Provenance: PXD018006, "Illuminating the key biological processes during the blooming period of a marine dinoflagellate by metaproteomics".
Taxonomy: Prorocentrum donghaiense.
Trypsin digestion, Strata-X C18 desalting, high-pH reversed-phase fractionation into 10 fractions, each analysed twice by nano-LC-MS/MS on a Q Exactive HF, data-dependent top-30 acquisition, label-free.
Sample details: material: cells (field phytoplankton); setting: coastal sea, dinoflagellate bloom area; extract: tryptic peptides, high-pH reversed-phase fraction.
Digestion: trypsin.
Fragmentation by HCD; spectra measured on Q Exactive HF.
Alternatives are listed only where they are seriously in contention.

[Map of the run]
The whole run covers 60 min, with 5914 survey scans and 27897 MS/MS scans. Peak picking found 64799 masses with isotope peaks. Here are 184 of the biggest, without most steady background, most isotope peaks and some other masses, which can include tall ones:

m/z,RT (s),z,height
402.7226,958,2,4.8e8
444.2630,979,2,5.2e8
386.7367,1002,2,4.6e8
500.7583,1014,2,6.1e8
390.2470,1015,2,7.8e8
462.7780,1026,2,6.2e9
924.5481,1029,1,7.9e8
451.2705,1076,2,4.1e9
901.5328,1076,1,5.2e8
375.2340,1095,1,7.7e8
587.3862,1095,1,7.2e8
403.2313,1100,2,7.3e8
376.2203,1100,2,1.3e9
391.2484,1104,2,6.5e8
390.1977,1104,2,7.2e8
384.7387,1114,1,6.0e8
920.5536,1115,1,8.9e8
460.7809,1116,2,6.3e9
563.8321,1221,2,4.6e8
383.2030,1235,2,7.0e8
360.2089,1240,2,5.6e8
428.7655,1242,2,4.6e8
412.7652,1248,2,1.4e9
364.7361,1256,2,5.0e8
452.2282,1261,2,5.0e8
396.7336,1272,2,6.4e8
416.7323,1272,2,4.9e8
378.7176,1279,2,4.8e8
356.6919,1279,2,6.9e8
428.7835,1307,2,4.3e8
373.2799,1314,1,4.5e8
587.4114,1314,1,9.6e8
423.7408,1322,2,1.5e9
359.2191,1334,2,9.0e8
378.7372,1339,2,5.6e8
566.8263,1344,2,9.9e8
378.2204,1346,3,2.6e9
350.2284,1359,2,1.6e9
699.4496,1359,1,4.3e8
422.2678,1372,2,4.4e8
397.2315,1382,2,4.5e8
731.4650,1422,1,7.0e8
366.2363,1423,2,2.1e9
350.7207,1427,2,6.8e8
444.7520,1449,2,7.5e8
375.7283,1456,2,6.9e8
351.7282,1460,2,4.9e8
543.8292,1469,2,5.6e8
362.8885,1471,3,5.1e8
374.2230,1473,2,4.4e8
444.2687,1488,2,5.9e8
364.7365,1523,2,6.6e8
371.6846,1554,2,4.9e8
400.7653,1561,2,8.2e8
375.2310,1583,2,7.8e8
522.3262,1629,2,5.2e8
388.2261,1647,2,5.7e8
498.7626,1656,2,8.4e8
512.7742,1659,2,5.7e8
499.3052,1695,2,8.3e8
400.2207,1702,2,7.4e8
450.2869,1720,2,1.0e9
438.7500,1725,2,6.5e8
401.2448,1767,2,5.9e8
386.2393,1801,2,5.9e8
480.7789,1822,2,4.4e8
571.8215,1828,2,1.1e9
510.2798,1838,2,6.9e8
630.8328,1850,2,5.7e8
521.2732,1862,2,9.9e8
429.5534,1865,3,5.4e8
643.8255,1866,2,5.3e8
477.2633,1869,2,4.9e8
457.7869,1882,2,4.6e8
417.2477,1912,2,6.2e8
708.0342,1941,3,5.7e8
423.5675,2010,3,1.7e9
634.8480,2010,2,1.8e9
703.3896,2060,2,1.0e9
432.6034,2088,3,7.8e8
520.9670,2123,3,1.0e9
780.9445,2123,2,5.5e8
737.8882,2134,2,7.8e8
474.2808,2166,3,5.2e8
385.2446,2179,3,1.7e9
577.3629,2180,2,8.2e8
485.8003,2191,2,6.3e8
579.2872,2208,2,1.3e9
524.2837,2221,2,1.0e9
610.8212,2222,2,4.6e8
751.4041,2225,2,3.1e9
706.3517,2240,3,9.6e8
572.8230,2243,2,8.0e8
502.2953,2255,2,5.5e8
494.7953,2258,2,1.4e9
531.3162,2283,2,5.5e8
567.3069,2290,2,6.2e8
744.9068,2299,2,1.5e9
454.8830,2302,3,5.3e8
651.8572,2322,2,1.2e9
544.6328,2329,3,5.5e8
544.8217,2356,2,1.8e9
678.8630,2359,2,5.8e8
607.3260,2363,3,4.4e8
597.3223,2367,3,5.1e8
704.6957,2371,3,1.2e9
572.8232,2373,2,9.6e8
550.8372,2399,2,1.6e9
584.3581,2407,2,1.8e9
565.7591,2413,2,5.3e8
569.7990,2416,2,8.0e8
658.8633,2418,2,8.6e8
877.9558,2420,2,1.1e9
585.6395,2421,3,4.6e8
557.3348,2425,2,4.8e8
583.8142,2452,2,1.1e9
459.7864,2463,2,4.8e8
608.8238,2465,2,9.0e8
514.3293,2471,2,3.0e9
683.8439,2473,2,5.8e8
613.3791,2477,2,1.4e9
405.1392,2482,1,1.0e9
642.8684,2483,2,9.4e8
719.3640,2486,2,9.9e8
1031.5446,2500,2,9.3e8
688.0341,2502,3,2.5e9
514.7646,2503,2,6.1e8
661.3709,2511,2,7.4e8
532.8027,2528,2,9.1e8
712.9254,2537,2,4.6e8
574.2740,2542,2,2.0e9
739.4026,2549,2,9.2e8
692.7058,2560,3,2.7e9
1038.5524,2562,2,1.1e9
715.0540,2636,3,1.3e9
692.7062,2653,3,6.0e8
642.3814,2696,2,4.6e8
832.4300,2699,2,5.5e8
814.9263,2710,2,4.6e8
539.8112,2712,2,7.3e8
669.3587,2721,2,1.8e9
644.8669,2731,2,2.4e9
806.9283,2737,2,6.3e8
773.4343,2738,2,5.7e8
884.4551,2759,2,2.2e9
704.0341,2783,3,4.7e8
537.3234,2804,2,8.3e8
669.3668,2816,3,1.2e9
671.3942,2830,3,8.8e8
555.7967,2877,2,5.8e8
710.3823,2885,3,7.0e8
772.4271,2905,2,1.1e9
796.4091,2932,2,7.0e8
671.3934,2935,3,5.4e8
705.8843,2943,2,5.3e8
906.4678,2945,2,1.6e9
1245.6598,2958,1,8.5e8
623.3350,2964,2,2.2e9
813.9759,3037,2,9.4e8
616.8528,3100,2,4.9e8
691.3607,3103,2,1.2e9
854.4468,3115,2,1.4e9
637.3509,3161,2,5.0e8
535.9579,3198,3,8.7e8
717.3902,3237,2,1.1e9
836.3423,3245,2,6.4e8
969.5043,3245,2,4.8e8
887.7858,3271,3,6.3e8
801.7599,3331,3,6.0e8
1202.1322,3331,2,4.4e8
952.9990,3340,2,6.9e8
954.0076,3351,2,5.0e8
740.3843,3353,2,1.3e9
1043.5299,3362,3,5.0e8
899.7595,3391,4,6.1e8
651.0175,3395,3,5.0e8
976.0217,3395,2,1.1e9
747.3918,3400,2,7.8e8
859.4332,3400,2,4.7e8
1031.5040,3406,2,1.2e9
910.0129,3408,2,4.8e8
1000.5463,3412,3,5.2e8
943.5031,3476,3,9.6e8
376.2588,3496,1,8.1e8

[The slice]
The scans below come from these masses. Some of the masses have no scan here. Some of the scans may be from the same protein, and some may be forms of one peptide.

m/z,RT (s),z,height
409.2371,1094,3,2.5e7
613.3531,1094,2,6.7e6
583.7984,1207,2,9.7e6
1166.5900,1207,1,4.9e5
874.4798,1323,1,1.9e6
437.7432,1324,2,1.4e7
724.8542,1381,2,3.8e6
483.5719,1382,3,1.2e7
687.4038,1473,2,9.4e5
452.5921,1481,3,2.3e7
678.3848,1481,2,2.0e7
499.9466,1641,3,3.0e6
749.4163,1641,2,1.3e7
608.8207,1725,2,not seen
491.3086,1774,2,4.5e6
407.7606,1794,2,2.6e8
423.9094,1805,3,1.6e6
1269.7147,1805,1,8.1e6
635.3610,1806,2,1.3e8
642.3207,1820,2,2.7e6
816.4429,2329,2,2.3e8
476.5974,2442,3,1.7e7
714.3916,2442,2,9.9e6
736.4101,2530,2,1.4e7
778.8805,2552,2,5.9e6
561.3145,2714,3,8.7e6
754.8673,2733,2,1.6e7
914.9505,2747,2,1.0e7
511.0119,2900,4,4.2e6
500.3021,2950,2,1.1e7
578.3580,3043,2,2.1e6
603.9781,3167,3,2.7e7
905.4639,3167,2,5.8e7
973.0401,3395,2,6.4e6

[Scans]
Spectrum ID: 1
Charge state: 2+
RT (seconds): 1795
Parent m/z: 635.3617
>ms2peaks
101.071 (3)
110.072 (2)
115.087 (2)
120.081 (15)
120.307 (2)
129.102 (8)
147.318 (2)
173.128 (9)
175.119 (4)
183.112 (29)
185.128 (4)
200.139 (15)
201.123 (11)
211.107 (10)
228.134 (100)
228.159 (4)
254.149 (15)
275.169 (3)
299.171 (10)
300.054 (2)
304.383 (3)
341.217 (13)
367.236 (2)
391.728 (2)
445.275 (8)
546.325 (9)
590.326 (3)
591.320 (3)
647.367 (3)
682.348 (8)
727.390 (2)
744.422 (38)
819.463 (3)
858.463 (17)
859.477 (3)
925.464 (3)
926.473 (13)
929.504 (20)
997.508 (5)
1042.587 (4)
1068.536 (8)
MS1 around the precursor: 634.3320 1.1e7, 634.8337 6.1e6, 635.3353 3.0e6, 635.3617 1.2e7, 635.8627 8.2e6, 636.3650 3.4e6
Possible peptides: {"LNIANPTTGLQK": 0.99}
Peak assignments:
101.071: immonium Q
129.102: y1-H2O
185.128: int(IA)
200.139: a2
211.107: b2-NH3
228.134: b2
275.169: y2
299.171: int(NIA)
341.217: b3
445.275: y4
546.325: y5
647.367: y6
727.390: y7-NH3
744.422: y7
858.463: y8
929.504: y9
1042.587: y10

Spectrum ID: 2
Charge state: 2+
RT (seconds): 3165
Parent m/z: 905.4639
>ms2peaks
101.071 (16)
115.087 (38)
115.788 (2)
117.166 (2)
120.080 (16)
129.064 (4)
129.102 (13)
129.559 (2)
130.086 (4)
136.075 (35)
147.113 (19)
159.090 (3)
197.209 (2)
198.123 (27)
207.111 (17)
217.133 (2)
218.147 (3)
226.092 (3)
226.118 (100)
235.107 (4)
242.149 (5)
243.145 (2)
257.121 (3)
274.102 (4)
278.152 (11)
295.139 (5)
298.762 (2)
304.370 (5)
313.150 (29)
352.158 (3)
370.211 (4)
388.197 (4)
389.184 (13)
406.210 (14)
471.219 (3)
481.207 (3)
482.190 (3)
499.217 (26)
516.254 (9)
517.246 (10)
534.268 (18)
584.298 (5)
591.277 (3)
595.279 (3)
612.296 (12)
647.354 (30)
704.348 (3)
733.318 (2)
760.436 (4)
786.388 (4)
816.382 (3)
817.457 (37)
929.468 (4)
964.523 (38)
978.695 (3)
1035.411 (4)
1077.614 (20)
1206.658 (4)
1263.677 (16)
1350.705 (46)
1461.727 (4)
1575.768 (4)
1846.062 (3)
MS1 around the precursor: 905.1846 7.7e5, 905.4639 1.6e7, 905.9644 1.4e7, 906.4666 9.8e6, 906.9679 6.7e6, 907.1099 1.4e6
Possible peptides: {"YAPQSGEIFGILQQMK": 0.99}
Peak assignments:
101.071: immonium Q
120.080: immonium F
129.102: y1-H2O
130.086: y1-NH3
136.075: immonium Y
147.113: y1
198.123: int(PQ-CO)
207.111: a2
226.118: int(PQ)
235.107: b2
242.149: int(LQ)
274.102: int(SGE)
278.152: y2
295.139: int(PQS-H2O)
313.150: int(PQS)
370.211: int(LQQ)
388.197: y3-H2O
389.184: y3-NH3
406.210: y3
499.217: int(PQSGE)
517.246: y4-NH3
534.268: y4
612.296: int(PQSGEI)
647.354: y5
733.318: b7
760.436: y6
817.457: y7
964.523: y8
1077.614: y9
1206.658: y10
1263.677: y11
1350.705: y12
1461.727: y13-NH3

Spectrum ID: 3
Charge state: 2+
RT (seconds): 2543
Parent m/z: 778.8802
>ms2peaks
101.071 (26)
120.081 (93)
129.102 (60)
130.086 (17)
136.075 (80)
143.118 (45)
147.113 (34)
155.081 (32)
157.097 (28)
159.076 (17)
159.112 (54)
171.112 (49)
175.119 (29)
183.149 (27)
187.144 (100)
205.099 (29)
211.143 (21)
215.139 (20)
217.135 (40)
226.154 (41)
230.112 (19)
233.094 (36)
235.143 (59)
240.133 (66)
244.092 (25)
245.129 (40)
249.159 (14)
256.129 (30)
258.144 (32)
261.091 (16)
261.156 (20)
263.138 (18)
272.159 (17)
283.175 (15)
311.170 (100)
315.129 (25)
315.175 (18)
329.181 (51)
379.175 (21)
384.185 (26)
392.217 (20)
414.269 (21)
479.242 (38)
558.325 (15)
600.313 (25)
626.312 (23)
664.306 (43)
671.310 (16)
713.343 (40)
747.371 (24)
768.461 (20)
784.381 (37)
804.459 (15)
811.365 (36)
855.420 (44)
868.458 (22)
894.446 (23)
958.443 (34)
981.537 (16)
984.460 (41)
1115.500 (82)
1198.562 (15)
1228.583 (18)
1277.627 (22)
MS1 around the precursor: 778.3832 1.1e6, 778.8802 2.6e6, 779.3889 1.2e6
Possible peptides: {"GLSAIMEAASFSSASK": 0.90}
Peak assignments:
120.081: immonium F
129.102: y1-H2O
130.086: y1-NH3
143.118: a2
147.113: y1
171.112: b2
230.112: int(AAS)
240.133: b3-H2O
258.144: b3
272.159: int(LSA)
311.170: b4-H2O
329.181: b4
384.185: y8-NH3++
392.217: y4
479.242: y5
626.312: y6
713.343: y7
784.381: y8
855.420: y9
984.460: y10
1115.500: y11
1228.583: y12

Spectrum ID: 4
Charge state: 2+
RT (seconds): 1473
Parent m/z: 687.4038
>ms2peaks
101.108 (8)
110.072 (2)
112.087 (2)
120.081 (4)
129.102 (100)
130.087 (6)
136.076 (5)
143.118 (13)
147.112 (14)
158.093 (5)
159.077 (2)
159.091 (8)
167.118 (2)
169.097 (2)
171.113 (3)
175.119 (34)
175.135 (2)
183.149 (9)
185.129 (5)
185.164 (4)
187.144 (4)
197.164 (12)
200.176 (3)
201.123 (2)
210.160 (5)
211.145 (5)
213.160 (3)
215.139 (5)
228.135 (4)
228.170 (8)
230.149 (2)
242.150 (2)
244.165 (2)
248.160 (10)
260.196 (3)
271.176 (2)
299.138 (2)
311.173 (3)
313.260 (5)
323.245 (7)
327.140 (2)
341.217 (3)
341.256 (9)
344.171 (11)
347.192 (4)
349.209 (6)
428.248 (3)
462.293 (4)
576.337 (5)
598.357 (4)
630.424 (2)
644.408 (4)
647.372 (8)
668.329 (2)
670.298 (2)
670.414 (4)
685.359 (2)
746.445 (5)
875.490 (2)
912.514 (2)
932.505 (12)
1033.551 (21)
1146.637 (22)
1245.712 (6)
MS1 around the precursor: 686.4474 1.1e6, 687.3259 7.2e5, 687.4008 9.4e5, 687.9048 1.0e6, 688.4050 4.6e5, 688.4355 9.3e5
Possible peptides: {"KVITGEVANLTTK": 0.99}
Peak assignments:
101.108: a1
129.102: y1-H2O
130.087: y1-NH3
147.112: y1
200.176: a2
210.160: b2-H2O
211.145: b2-NH3
228.170: b2
230.149: y2-H2O
248.160: y2
313.260: a3
323.245: b3-H2O
341.256: b3
349.209: y3
462.293: y4
576.337: y5
647.372: y6
746.445: y7
875.490: y8
912.514: b9
932.505: y9
1033.551: y10
1146.637: y11
1245.712: y12

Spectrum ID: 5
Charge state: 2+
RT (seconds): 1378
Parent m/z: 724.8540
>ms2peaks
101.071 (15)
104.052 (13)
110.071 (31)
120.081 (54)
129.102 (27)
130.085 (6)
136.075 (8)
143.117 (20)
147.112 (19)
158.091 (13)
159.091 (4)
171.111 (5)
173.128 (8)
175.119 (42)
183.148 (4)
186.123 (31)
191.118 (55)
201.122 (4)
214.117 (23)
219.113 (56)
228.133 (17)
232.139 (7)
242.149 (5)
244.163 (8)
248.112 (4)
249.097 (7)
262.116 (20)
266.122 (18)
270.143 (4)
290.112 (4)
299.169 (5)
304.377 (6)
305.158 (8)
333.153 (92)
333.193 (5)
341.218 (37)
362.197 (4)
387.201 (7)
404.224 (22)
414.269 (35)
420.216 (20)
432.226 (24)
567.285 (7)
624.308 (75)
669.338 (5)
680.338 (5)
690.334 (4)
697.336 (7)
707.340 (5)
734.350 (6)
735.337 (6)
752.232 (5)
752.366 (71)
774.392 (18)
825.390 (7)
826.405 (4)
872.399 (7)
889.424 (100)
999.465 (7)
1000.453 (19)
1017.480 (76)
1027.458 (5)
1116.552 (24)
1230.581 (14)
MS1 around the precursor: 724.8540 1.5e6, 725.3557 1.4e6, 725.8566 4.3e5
Possible peptides: {"AFNVQHQGFSTGR": 0.99}
Peak assignments:
101.071: immonium Q
110.071: immonium H
120.081: immonium F
158.091: y1-NH3
175.119: y1
186.123: int(NV-CO)
191.118: a2
214.117: int(NV)
219.113: b2
228.133: int(VQ)
232.139: y2
262.116: int(FN)
266.122: int(QH)
305.158: a3
333.153: b3
333.193: y3
404.224: a4
420.216: y4
432.226: b4
567.285: y5
624.308: y6
669.338: a6
680.338: y12-H2O++
697.336: b6
734.350: y7-H2O
735.337: y7-NH3
752.366: y7
825.390: b7
872.399: y8-NH3
889.424: y8
999.465: y9-H2O
1000.453: y9-NH3
1017.480: y9
1116.552: y10
1230.581: y11

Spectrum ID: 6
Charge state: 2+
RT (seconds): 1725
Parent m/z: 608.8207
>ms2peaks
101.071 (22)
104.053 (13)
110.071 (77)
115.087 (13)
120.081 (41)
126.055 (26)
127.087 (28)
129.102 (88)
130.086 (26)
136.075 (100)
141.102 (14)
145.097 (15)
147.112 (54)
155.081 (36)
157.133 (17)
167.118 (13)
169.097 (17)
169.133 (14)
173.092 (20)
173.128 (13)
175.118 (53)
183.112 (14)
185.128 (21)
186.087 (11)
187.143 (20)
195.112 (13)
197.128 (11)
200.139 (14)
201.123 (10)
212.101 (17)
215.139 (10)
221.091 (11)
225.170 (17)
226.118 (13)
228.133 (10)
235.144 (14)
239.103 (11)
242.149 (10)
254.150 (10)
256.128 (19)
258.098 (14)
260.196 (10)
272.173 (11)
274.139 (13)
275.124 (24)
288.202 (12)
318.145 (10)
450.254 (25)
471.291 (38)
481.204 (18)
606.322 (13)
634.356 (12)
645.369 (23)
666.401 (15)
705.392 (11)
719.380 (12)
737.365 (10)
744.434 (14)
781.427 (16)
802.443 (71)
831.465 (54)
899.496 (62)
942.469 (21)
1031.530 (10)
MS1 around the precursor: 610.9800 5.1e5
Possible peptides: {"YGPPPAYPNLK": 0.99}
Peak assignments:
129.102: y1-H2O
130.086: y1-NH3
136.075: immonium Y
147.112: y1
221.091: b2
260.196: y2
318.145: b3
450.254: y8++
471.291: y4
634.356: y5
705.392: y6
802.443: y7
899.496: y8

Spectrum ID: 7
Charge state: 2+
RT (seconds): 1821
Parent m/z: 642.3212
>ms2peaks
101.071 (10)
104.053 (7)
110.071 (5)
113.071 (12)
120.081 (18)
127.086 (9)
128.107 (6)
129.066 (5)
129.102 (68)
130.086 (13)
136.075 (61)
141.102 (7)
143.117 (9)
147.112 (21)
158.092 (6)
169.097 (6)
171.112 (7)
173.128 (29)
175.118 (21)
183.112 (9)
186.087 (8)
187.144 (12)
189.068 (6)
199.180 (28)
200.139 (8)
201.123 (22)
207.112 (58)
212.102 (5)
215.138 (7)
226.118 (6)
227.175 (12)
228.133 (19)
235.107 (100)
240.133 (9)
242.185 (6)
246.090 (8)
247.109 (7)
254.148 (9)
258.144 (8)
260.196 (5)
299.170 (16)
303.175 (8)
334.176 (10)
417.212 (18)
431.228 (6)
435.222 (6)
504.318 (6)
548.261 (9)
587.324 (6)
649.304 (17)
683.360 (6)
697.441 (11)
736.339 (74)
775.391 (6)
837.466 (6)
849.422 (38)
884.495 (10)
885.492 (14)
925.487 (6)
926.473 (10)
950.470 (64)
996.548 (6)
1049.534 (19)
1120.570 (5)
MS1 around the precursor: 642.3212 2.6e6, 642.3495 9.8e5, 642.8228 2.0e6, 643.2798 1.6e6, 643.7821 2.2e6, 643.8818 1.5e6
Possible peptides: {"YAVTISTNMAGR": 0.99}
Peak assignments:
101.071: int(AG-CO)
104.053: immonium M
129.066: int(AG)
136.075: immonium Y
143.117: int(AV-CO)
158.092: y1-NH3
171.112: int(AV)
173.128: int(VT-CO)
175.118: y1
183.112: int(VT-H2O)
187.144: int(TI-CO)
201.123: int(VT)
207.112: a2
215.138: int(TI)
235.107: b2
246.090: int(NM)
303.175: y3
334.176: b3
417.212: b4-H2O
435.222: b4
548.261: y5
649.304: y6
736.339: y7
849.422: y8
950.470: y9
1049.534: y10
1120.570: y11

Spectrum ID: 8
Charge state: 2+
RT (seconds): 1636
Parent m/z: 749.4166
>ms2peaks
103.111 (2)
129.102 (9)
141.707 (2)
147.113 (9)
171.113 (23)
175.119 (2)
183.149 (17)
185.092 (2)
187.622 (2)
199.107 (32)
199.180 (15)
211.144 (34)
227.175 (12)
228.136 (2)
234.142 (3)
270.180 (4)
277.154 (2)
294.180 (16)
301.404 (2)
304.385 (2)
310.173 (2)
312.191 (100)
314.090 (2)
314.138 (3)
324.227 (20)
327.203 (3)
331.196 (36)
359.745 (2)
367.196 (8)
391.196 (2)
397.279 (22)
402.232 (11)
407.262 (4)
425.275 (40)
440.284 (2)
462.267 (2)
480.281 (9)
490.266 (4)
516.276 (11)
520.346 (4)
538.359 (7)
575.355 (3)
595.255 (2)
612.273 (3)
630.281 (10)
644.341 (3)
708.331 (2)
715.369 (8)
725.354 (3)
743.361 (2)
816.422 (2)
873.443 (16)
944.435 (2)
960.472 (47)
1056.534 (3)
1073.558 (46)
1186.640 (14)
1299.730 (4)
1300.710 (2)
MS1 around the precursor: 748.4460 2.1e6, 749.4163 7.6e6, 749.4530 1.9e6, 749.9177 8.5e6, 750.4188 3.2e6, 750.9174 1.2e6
Possible peptides: {"TPLIISGTAQNAPSK": 0.99}
Peak assignments:
129.102: y1-H2O
147.113: y1
171.113: a2
183.149: int(PL-CO)
185.092: int(PS)
199.107: b2
199.180: int(LI-CO)
211.144: int(PL)
227.175: int(LI)
234.142: y2
294.180: b3-H2O
312.191: b3
324.227: int(PLI)
331.196: y3
397.279: a4
402.232: y4
407.262: b4-H2O
425.275: b4
516.276: y5
520.346: b5-H2O
538.359: b5
644.341: y6
715.369: y7
816.422: y8
873.443: y9
960.472: y10
1056.534: y11-NH3
1073.558: y11
1186.640: y12
1299.730: y13

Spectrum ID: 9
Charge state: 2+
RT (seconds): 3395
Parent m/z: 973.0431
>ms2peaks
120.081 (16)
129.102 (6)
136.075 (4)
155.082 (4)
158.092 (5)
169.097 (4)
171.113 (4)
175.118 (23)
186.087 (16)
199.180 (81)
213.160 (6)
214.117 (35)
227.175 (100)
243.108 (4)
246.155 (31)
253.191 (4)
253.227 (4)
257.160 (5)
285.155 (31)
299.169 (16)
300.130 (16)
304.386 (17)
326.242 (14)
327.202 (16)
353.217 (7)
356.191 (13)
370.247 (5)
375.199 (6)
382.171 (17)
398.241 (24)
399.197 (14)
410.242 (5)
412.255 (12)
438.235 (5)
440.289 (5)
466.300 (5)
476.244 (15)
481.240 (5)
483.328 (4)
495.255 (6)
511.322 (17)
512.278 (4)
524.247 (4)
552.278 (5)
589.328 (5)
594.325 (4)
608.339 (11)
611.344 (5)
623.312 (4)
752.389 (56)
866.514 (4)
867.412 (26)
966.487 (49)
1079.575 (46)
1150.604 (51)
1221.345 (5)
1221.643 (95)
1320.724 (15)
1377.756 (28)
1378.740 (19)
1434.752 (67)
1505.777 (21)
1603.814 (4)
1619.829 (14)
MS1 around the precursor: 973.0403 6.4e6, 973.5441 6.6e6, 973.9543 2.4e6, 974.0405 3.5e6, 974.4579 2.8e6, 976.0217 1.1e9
Possible peptides: {"LIVNAGGVAAIVDYITEAR": 0.99}
Peak assignments:
136.075: immonium Y
158.092: y1-NH3
171.113: int(VA)
175.118: y1
186.087: int(NA)
199.180: a2
213.160: int(IV)
214.117: int(VN)
227.175: b2
243.108: int(NAG)
246.155: y2
285.155: int(VNA)
299.169: int(GVAA)
300.130: int(NAGG)
326.242: b3
327.202: int(IVN)
375.199: y3
398.241: int(IVNA)
440.289: b4
476.244: y4
483.328: a5
511.322: b5
589.328: y5
608.339: b7-NH3
752.389: y6
866.514: b10
867.412: y7
966.487: y8
1079.575: y9
1150.604: y10
1221.643: y11
1320.724: y12
1434.752: y14
1505.777: y15
1619.829: y16

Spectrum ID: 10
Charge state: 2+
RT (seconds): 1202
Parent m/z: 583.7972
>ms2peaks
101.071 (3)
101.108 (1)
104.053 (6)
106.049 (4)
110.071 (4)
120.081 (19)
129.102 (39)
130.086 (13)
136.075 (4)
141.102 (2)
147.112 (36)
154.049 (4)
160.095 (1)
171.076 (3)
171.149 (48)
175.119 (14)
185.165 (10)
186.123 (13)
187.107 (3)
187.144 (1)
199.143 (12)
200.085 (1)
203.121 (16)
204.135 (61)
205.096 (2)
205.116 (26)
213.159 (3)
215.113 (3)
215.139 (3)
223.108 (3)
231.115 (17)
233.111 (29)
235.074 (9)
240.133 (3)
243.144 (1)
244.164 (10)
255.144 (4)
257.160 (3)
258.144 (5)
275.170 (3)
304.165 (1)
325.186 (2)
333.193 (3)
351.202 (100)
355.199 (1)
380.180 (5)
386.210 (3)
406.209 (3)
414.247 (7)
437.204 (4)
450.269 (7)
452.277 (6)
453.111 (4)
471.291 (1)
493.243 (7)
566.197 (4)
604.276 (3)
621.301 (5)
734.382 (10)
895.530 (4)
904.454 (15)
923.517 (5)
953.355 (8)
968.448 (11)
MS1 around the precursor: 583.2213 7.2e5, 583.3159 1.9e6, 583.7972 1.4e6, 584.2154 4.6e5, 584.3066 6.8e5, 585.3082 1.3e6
Possible peptides: {"VVSM(ox)LQSMQK": 0.99}
Peak assignments:
101.071: immonium Q
101.108: immonium K
104.053: immonium M
129.102: y1-H2O
130.086: y1-NH3
147.112: y1
171.149: a2
199.143: b2
257.160: y2-H2O
258.144: y2-NH3
275.170: y2
406.209: y3
493.243: y4
604.276: y5-NH3
621.301: y5
734.382: y6
904.454: y8-CH4SO
968.448: y8

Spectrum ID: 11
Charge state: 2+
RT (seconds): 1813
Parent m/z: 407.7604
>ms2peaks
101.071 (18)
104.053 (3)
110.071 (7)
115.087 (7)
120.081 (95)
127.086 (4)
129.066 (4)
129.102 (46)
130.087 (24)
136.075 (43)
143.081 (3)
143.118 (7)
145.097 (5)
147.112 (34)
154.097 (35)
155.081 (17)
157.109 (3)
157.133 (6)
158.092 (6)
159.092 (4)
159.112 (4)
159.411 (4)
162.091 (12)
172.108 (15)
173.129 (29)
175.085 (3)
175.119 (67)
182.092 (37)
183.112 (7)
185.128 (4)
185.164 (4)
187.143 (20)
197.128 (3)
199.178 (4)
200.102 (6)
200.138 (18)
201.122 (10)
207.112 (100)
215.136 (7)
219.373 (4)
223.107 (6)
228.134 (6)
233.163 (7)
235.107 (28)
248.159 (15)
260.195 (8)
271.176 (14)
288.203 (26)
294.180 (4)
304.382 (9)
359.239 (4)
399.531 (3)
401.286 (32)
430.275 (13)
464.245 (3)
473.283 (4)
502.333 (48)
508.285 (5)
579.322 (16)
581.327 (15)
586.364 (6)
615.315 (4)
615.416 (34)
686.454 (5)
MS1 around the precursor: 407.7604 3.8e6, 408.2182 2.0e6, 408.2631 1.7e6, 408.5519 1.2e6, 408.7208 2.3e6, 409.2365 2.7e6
Possible peptides: {"QALTLLR": 0.35, "QALTIIR": 0.30, "QALTILR": 0.30}
Mass alone cannot separate the I and L versions.
Peak assignments (best match):
101.071: a1
157.109: y1-H2O
158.092: y1-NH3
172.108: a2
175.119: y1
182.092: b2-H2O
200.102: b2
271.176: y2-NH3
288.203: y2
401.286: y3
502.333: y4
615.416: y5
686.454: y6

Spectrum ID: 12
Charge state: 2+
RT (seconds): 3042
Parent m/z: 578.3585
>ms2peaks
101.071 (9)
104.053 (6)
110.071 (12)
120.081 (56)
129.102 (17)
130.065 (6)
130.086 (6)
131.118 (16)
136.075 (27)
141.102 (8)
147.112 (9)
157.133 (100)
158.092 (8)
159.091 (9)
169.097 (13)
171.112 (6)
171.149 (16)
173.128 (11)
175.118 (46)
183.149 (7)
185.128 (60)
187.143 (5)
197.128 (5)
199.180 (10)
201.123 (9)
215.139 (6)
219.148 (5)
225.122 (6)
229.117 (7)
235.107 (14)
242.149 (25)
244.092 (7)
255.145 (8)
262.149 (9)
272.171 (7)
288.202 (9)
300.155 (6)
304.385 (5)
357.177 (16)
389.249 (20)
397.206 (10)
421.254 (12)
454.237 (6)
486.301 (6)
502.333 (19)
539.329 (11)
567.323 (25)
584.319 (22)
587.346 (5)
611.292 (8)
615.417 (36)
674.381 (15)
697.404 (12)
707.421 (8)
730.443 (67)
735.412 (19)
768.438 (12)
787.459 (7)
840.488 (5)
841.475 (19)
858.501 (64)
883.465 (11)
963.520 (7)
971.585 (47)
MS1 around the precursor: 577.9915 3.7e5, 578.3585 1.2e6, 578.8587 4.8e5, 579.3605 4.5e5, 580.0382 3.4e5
Possible peptides: {"AIIQDLLTIR": 0.99}
Peak assignments:
101.071: immonium Q
157.133: a2
158.092: y1-NH3
175.118: y1
185.128: b2
187.143: int(LT-CO)
197.128: int(LT-H2O)
201.123: int(DL-CO)
215.139: int(LT)
229.117: int(DL)
242.149: int(IQ)
244.092: int(QD)
288.202: y2
357.177: int(IQD)
389.249: y3
486.301: y8++
502.333: y4
615.417: y5
730.443: y6
840.488: y7-H2O
841.475: y7-NH3
858.501: y7
971.585: y8

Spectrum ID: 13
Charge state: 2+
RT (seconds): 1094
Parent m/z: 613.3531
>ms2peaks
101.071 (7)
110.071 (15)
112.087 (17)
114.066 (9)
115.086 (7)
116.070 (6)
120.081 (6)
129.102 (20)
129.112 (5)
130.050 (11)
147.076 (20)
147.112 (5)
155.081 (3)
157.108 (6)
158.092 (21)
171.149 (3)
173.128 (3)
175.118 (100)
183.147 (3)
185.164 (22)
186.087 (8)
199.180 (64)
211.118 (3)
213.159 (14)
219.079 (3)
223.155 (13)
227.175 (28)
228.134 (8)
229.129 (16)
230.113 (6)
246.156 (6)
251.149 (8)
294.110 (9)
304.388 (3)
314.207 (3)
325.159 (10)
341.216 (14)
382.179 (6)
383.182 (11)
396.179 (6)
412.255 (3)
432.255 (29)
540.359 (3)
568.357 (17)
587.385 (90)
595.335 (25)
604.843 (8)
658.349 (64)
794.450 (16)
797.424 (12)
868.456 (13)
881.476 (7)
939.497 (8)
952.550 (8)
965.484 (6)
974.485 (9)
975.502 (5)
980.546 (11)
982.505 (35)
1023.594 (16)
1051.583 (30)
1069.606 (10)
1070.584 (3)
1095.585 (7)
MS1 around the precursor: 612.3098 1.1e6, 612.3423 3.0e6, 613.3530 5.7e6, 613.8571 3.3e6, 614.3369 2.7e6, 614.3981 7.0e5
Possible peptides: {"LLNARPESVAR": 0.99}
Peak assignments:
112.087: immonium R-NH3
129.112: immonium R
157.108: y1-H2O
158.092: y1-NH3
175.118: y1
186.087: int(NA)
199.180: a2
227.175: b2
228.134: int(LN)
229.129: y2-NH3
246.156: y2
341.216: b3
412.255: b4
432.255: y4
540.359: a5
568.357: b5
604.843: parent-NH3++
658.349: y6
794.450: b7
797.424: y7-NH3
868.456: y8-NH3
881.476: b8
952.550: a9
980.546: b9
982.505: y9-NH3
1023.594: a10
1051.583: b10
1095.585: y10-NH3

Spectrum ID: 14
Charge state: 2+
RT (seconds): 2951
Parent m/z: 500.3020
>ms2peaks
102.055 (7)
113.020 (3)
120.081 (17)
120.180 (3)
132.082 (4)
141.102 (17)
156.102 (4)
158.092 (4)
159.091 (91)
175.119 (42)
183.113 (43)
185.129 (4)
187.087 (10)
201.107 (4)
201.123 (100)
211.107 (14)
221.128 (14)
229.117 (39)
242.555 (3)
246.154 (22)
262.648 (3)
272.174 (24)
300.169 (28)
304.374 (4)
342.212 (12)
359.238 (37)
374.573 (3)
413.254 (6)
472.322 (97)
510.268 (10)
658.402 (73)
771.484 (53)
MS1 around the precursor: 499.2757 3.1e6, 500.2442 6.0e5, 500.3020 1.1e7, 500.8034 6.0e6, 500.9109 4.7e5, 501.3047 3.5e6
Possible peptides: {"EVLWLLAR": 0.98}
Peak assignments:
102.055: a1
158.092: y1-NH3
159.091: immonium W
175.119: y1
185.129: int(LA)
201.123: a2
211.107: b2-H2O
229.117: b2
246.154: y2
272.174: int(LW-CO)
300.169: int(LW)
342.212: y3-NH3
359.238: y3
413.254: int(LWL)
472.322: y4
510.268: b4-H2O
658.402: y5
771.484: y6

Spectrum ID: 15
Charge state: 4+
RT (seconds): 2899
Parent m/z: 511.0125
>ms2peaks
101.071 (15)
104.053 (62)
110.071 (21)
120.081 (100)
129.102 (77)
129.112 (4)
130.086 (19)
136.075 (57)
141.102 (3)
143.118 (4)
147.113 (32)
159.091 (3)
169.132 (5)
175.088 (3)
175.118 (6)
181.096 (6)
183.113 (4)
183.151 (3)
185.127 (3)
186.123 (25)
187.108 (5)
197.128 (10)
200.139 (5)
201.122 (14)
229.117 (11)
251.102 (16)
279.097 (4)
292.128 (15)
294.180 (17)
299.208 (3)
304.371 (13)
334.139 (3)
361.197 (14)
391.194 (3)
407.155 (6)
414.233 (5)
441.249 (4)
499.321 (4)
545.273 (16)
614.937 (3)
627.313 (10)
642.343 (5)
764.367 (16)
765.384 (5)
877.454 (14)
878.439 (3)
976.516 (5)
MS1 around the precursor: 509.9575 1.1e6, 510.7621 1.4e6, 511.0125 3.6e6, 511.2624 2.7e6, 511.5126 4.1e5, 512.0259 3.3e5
Possible peptides: {"MGKLDIDYQVLHDAFFK as its M+1 isotope": 0.99}
Peak assignments:
101.071: immonium Q
104.053: immonium M
110.071: immonium H
120.081: immonium F
129.102: y1-H2O
130.086: y1-NH3
136.075: immonium Y
147.113: y1
186.123: int(GK)
201.122: int(LD-CO)
229.117: int(LD)
251.102: int(DY-CO)
279.097: int(DY)
292.128: int(YQ)
294.180: y2
299.208: int(GKL)
334.139: int(DAF)
391.194: int(YQV)
407.155: int(DYQ)
414.233: int(GKLD)
441.249: y3
545.273: b5
627.313: y5
764.367: y6
877.454: y7
976.516: y8

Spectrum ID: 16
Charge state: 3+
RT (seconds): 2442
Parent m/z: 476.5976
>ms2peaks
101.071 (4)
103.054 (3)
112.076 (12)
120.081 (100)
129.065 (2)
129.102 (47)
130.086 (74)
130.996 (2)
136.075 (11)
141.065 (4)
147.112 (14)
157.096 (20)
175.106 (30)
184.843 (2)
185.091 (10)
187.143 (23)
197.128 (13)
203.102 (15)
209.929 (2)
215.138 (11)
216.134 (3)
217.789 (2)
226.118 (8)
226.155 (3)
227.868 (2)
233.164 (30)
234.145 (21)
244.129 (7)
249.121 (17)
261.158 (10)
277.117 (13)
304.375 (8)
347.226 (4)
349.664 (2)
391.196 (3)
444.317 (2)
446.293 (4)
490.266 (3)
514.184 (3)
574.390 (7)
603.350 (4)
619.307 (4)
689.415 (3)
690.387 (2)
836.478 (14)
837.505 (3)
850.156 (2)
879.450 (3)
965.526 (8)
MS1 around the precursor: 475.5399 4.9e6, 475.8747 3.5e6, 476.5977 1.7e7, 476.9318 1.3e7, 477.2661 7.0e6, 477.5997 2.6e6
Possible peptides: {"TTLFEFDKVISK": 0.99}
Peak assignments:
120.081: immonium F
129.102: y1-H2O
130.086: y1-NH3
147.112: y1
175.106: a2
185.091: b2-H2O
203.102: b2
215.138: y4-NH3++
216.134: y2-H2O
233.164: int(LF-CO)
234.145: y2
244.129: int(DK)
249.121: int(FE-CO)
261.158: int(LF)
277.117: int(FE)
347.226: y3
391.196: int(FDK)
446.293: y4
490.266: int(FDKV)
574.390: y5
689.415: y6
836.478: y7
965.526: y8

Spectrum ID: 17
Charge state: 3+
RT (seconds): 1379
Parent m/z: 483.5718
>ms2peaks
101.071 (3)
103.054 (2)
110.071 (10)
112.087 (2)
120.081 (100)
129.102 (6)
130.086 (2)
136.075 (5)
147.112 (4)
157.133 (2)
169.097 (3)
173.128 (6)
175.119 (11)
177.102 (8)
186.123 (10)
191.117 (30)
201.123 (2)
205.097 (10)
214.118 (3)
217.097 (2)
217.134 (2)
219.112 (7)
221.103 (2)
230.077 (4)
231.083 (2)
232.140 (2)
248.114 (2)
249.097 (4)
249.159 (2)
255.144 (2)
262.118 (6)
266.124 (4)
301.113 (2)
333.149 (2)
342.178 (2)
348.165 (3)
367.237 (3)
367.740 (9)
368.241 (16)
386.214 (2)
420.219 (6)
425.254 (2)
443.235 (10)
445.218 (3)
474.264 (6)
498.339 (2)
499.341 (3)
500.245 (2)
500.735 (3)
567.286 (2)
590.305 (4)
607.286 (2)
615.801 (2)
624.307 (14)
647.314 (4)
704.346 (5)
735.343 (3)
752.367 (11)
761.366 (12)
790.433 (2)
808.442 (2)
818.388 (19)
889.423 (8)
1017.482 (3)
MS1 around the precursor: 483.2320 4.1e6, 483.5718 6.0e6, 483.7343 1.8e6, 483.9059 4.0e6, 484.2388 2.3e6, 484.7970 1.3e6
Same neutral mass as scan 5, in a different charge state and at about the same time. The peaks in common include that scan's y1, y2, y4, y5, y6, y7, y8 and y9.
Possible peptides: {"AFNVQHQGFSTGR": 0.99}
Peak assignments:
101.071: immonium Q
110.071: immonium H
112.087: immonium R-NH3
120.081: immonium F
175.119: y1
177.102: int(GF-CO)
186.123: int(NV-CO)
191.117: a2
205.097: int(GF)
214.118: int(NV)
219.112: b2
232.140: y2
262.118: int(FN)
266.124: int(QH)
342.178: int(NVQ)
420.219: y4
445.218: y8++
500.245: y9-H2O++
500.735: y9-NH3++
567.286: y5
607.286: y6-NH3
615.801: y11++
624.307: y6
735.343: y7-NH3
752.367: y7
889.423: y8
1017.482: y9

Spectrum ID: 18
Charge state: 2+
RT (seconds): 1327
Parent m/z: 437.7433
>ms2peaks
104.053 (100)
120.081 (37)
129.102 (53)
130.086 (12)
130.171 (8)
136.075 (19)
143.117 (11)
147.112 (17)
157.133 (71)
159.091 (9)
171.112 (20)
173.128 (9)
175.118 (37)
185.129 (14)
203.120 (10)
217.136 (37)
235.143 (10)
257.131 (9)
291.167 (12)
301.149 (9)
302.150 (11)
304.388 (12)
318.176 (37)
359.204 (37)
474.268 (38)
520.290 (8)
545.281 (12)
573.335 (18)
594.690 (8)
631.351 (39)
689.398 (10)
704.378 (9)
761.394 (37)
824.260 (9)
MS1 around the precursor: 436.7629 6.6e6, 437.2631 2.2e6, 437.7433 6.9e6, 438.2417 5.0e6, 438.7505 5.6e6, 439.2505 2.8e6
Possible peptides: {"LGMVGVNGK": 0.99}
Peak assignments:
104.053: immonium M
129.102: y1-H2O
130.086: y1-NH3
143.117: a2
147.112: y1
171.112: b2
301.149: y3-NH3
302.150: b3
318.176: y3
474.268: y5
573.335: y6
704.378: y7
761.394: y8

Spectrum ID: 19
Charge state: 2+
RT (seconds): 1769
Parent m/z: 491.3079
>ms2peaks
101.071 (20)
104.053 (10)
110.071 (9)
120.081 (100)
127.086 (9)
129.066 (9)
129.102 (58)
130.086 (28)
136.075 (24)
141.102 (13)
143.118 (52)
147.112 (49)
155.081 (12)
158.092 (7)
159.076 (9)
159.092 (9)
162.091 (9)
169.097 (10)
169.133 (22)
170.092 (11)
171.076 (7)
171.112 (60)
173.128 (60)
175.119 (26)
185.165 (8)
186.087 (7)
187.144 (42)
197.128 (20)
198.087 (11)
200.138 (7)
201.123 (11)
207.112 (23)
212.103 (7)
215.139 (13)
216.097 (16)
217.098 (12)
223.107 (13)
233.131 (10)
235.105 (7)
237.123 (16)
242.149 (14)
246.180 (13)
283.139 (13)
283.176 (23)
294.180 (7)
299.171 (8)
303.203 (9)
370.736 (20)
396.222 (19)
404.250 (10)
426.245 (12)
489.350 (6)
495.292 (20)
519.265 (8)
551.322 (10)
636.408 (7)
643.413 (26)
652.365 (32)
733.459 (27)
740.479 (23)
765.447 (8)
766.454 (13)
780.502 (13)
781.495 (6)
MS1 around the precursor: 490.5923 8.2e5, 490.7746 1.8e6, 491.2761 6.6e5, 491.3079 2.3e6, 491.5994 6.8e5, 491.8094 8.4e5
Possible peptides: {"GLAGPVVLQK": 0.60, "something unlisted": 0.40}
Peak assignments:
101.071: immonium Q
129.102: y1-H2O
130.086: y1-NH3
143.118: a2
147.112: y1
171.112: b2
242.149: b3
299.171: b4
370.736: y7++
396.222: b5
495.292: b6

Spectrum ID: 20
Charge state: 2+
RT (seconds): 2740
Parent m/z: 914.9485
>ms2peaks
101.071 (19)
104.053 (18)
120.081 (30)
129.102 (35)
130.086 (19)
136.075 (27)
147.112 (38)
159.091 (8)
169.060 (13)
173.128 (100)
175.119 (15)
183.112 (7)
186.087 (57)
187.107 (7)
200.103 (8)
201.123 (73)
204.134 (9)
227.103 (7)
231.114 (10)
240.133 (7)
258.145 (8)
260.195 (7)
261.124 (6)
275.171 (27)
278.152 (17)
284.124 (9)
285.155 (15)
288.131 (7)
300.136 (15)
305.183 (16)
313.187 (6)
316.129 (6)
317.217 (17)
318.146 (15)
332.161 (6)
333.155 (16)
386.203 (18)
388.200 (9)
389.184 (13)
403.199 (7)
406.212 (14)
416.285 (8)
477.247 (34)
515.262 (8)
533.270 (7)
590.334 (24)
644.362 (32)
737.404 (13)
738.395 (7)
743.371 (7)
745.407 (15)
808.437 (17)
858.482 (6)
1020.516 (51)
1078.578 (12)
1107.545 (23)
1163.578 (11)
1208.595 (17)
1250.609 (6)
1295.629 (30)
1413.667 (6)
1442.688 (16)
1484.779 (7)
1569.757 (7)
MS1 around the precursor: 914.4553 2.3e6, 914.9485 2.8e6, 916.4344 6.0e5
Possible peptides: {"TVGQFSTSPDAFLAQMK as its M+1 isotope": 0.99}
Peak assignments:
101.071: immonium Q
104.053: immonium M
120.081: immonium F
129.102: y1-H2O
130.086: y1-NH3
147.112: y1
173.128: a2
183.112: b2-H2O
186.087: int(GQ)
200.103: int(AQ)
201.123: b2
240.133: b3-H2O
258.145: b3
261.124: y2-NH3
278.152: y2
284.124: int(PDA)
285.155: int(VGQ)
313.187: int(LAQ)
333.155: int(GQF)
386.203: b4
388.200: y3-H2O
389.184: y3-NH3
406.212: y3
477.247: y4
515.262: b5-H2O
533.270: b5
590.334: y5
737.404: y6
808.437: y7
1020.516: y9
1107.545: y10
1208.595: y11
1295.629: y12
1442.688: y13

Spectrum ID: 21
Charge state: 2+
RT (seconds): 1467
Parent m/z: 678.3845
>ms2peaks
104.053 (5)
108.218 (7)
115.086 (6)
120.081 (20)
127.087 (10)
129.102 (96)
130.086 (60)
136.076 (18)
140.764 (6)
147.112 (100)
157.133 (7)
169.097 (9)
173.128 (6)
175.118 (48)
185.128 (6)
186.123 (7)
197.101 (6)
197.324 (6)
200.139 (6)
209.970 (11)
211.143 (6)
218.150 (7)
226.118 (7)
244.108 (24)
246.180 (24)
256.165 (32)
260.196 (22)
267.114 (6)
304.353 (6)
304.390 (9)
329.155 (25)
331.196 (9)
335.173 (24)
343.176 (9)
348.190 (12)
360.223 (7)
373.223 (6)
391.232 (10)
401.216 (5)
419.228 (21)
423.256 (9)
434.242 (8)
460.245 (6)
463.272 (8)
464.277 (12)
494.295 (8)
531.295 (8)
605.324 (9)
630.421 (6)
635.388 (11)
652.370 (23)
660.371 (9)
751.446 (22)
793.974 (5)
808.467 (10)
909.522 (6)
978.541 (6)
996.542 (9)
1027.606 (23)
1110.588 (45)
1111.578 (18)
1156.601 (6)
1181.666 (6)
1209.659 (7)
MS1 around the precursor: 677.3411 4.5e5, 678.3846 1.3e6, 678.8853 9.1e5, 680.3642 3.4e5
Possible peptides: {"N(deam)GRPILVGTSNVK": 0.98}
Peak assignments:
129.102: y1-H2O
130.086: y1-NH3
147.112: y1
246.180: y2
329.155: b3
360.223: y3
605.324: y6
652.370: b6
751.446: b7
808.467: b8
909.522: b9
978.541: b10-H2O
996.542: b10
1027.606: y10
1110.588: b11
1181.666: a12
1209.659: b12

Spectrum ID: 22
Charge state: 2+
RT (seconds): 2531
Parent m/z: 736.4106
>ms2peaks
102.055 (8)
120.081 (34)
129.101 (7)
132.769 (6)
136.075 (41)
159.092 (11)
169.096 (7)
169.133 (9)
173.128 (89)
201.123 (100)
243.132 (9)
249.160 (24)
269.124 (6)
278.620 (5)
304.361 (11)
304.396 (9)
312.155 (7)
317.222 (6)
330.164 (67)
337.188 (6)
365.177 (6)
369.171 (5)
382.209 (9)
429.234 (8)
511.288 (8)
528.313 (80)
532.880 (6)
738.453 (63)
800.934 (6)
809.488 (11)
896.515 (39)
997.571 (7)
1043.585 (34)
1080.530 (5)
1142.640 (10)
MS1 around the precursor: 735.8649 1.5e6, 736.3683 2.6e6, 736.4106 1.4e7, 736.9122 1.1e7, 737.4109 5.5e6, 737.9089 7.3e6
Possible peptides: {"SLEVFSAPLPNGIK": 0.99}
Peak assignments:
102.055: immonium E
120.081: immonium F
129.101: y1-H2O
169.096: int(AP)
173.128: a2
201.123: b2
243.132: int(LE)
269.124: int(PNG)
312.155: b3-H2O
317.222: y3
330.164: b3
382.209: int(LPNG)
429.234: b4
511.288: y5-NH3
528.313: y5
738.453: y7
809.488: y8
896.515: y9
1043.585: y10
1142.640: y11

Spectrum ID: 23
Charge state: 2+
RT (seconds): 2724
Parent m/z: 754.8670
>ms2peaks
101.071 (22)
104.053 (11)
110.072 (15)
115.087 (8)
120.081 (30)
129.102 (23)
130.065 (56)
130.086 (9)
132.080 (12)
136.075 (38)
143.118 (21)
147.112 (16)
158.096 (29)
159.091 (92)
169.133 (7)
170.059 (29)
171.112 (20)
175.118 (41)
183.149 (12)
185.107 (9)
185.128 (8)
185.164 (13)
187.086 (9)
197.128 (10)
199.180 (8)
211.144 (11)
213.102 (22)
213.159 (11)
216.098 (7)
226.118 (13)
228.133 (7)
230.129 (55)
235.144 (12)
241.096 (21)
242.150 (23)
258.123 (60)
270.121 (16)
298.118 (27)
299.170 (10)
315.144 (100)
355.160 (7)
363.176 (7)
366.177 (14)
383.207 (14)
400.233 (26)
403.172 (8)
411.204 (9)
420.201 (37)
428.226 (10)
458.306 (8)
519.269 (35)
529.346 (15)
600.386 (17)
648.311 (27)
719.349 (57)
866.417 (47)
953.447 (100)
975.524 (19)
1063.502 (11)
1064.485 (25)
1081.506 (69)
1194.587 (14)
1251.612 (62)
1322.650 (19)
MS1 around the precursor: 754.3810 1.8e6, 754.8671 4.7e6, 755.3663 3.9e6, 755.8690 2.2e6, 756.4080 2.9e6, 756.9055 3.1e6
Possible peptides: {"WAGLQSFAEVGGMR": 0.99}
Peak assignments:
101.071: immonium Q
104.053: immonium M
120.081: immonium F
143.118: int(GL-CO)
159.091: immonium W
171.112: int(GL)
175.118: y1
216.098: int(QS)
230.129: a2
242.150: int(LQ)
258.123: b2
299.170: int(GLQ)
315.144: b3
363.176: y3
400.233: a4
403.172: y4-NH3
420.201: y4
428.226: b4
519.269: y5
648.311: y6
719.349: y7
866.417: y8
953.447: y9
1063.502: y10-H2O
1064.485: y10-NH3
1081.506: y10
1194.587: y11
1251.612: y12
1322.650: y13

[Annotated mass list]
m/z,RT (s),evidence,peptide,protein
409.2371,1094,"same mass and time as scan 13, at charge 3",LLNARPESVAR,SecA family profile domain-containing protein (A0ABN9VXD9)
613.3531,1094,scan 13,LLNARPESVAR,SecA family profile domain-containing protein (A0ABN9VXD9)
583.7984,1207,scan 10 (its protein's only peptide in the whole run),VVSM(ox)LQSMQK,Uncharacterized protein (A0ABN9W8Z2) (rests on one peptide)
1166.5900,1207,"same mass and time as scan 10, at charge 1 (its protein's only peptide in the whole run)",VVSM(ox)LQSMQK,Uncharacterized protein (A0ABN9W8Z2) (rests on one peptide)
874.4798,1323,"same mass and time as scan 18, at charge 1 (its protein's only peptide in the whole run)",LGMVGVNGK,Small ribosomal subunit protein uS15 N-terminal domain-containing protein (A0ABN9QN87) (rests on one peptide)
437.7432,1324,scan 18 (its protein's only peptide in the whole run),LGMVGVNGK,Small ribosomal subunit protein uS15 N-terminal domain-containing protein (A0ABN9QN87) (rests on one peptide)
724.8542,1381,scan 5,AFNVQHQGFSTGR,Cytochrome b5 heme-binding domain-containing protein (A0ABN9R4H5)
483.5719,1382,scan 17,AFNVQHQGFSTGR,Cytochrome b5 heme-binding domain-containing protein (A0ABN9R4H5)
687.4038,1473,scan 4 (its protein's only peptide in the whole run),KVITGEVANLTTK,Uncharacterized protein (A0ABN9SBI7) (rests on one peptide)
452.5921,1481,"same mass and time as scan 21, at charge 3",N(deam)GRPILVGTSNVK,SecA family profile domain-containing protein (A0ABN9VXD9)
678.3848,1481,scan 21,N(deam)GRPILVGTSNVK,SecA family profile domain-containing protein (A0ABN9VXD9)
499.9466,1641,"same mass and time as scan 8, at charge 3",TPLIISGTAQNAPSK,Protein translocase subunit SecA (A0ABN9U4H7)
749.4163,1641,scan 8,TPLIISGTAQNAPSK,Protein translocase subunit SecA (A0ABN9U4H7)
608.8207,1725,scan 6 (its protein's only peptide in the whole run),YGPPPAYPNLK,PSP proline-rich domain-containing protein (A0ABN9XG28) (rests on one peptide)
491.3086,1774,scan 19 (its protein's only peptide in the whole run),GLAGPVVLQK (uncertain),"ATP-dependent (S)-NAD(P)H-hydrate dehydratase (A0ABN9QYM1), if the peptide is right (rests on one peptide)"
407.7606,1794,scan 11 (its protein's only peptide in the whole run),QALTLLR (I or L uncertain),N6-L-threonylcarbamoyladenine synthase (A0ABN9UZI3) (rests on one peptide)
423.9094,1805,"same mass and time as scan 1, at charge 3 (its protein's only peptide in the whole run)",LNIANPTTGLQK,40S ribosomal protein S6 (A0ABN9U9P3) (rests on one peptide)
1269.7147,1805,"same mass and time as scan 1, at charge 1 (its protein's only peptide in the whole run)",LNIANPTTGLQK,40S ribosomal protein S6 (A0ABN9U9P3) (rests on one peptide)
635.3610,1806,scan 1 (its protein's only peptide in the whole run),LNIANPTTGLQK,40S ribosomal protein S6 (A0ABN9U9P3) (rests on one peptide)
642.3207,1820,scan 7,YAVTISTNMAGR,Protein translocase subunit SecA (A0ABN9U4H7)
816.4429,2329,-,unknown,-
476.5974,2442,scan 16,TTLFEFDKVISK,SecA family profile domain-containing protein (A0ABN9VXD9)
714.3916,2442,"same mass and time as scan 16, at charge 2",TTLFEFDKVISK,SecA family profile domain-containing protein (A0ABN9VXD9)
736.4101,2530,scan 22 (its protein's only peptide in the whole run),SLEVFSAPLPNGIK,Uncharacterized protein (A0ABN9TQA7) (rests on one peptide)
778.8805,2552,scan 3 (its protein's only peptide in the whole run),GLSAIMEAASFSSASK,Uncharacterized protein (A0ABN9SEV1) (rests on one peptide)
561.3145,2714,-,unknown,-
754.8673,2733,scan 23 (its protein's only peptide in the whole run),WAGLQSFAEVGGMR,Uncharacterized protein (A0ABN9VIR6) (rests on one peptide)
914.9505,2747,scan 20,TVGQFSTSPDAFLAQMK as its M+1 isotope,a variant or close relative of Protein translocase subunit SecA (A0ABN9U4H7)
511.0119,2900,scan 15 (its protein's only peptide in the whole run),MGKLDIDYQVLHDAFFK as its M+1 isotope,PSP proline-rich domain-containing protein (A0ABN9XG28) (rests on one peptide)
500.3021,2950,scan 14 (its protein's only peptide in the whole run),EVLWLLAR,Reverse transcriptase domain-containing protein (A0ABN9RA72) (rests on one peptide)
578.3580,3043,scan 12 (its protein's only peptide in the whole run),AIIQDLLTIR,Globin domain-containing protein (A0ABN9T213) (rests on one peptide)
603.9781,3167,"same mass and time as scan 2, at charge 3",YAPQSGEIFGILQQMK,Cytochrome b5 heme-binding domain-containing protein (A0ABN9R4H5)
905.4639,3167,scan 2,YAPQSGEIFGILQQMK,Cytochrome b5 heme-binding domain-containing protein (A0ABN9R4H5)
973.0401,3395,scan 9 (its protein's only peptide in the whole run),LIVNAGGVAAIVDYITEAR,Uncharacterized protein (A0ABN9TRW0) (rests on one peptide)

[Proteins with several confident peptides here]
- Scans 2, 5 and 17: 2 peptides of Cytochrome b5 heme-binding domain-containing protein (PCOR1329_LOCUS17516, A0ABN9R4H5, Prorocentrum cordatum). These scans cover residues 211-226 and 1649-1661 of its 1688 residues.
- Scans 6 and 15: 2 peptides of PSP proline-rich domain-containing protein (PCOR1329_LOCUS75537, A0ABN9XG28, Prorocentrum cordatum). These scans cover residues 320-336 and 393-403 of its 834 residues.
- Scans 7, 8 and 20: 3 peptides of Protein translocase subunit SecA (PCOR1329_LOCUS45000, A0ABN9U4H7, Prorocentrum cordatum) or of its close relatives.
- Scans 13, 16 and 21: 3 peptides of SecA family profile domain-containing protein (PCOR1329_LOCUS61387, A0ABN9VXD9, Prorocentrum cordatum). These scans cover residues 177-189, 207-217 and 459-470 of its 652 residues.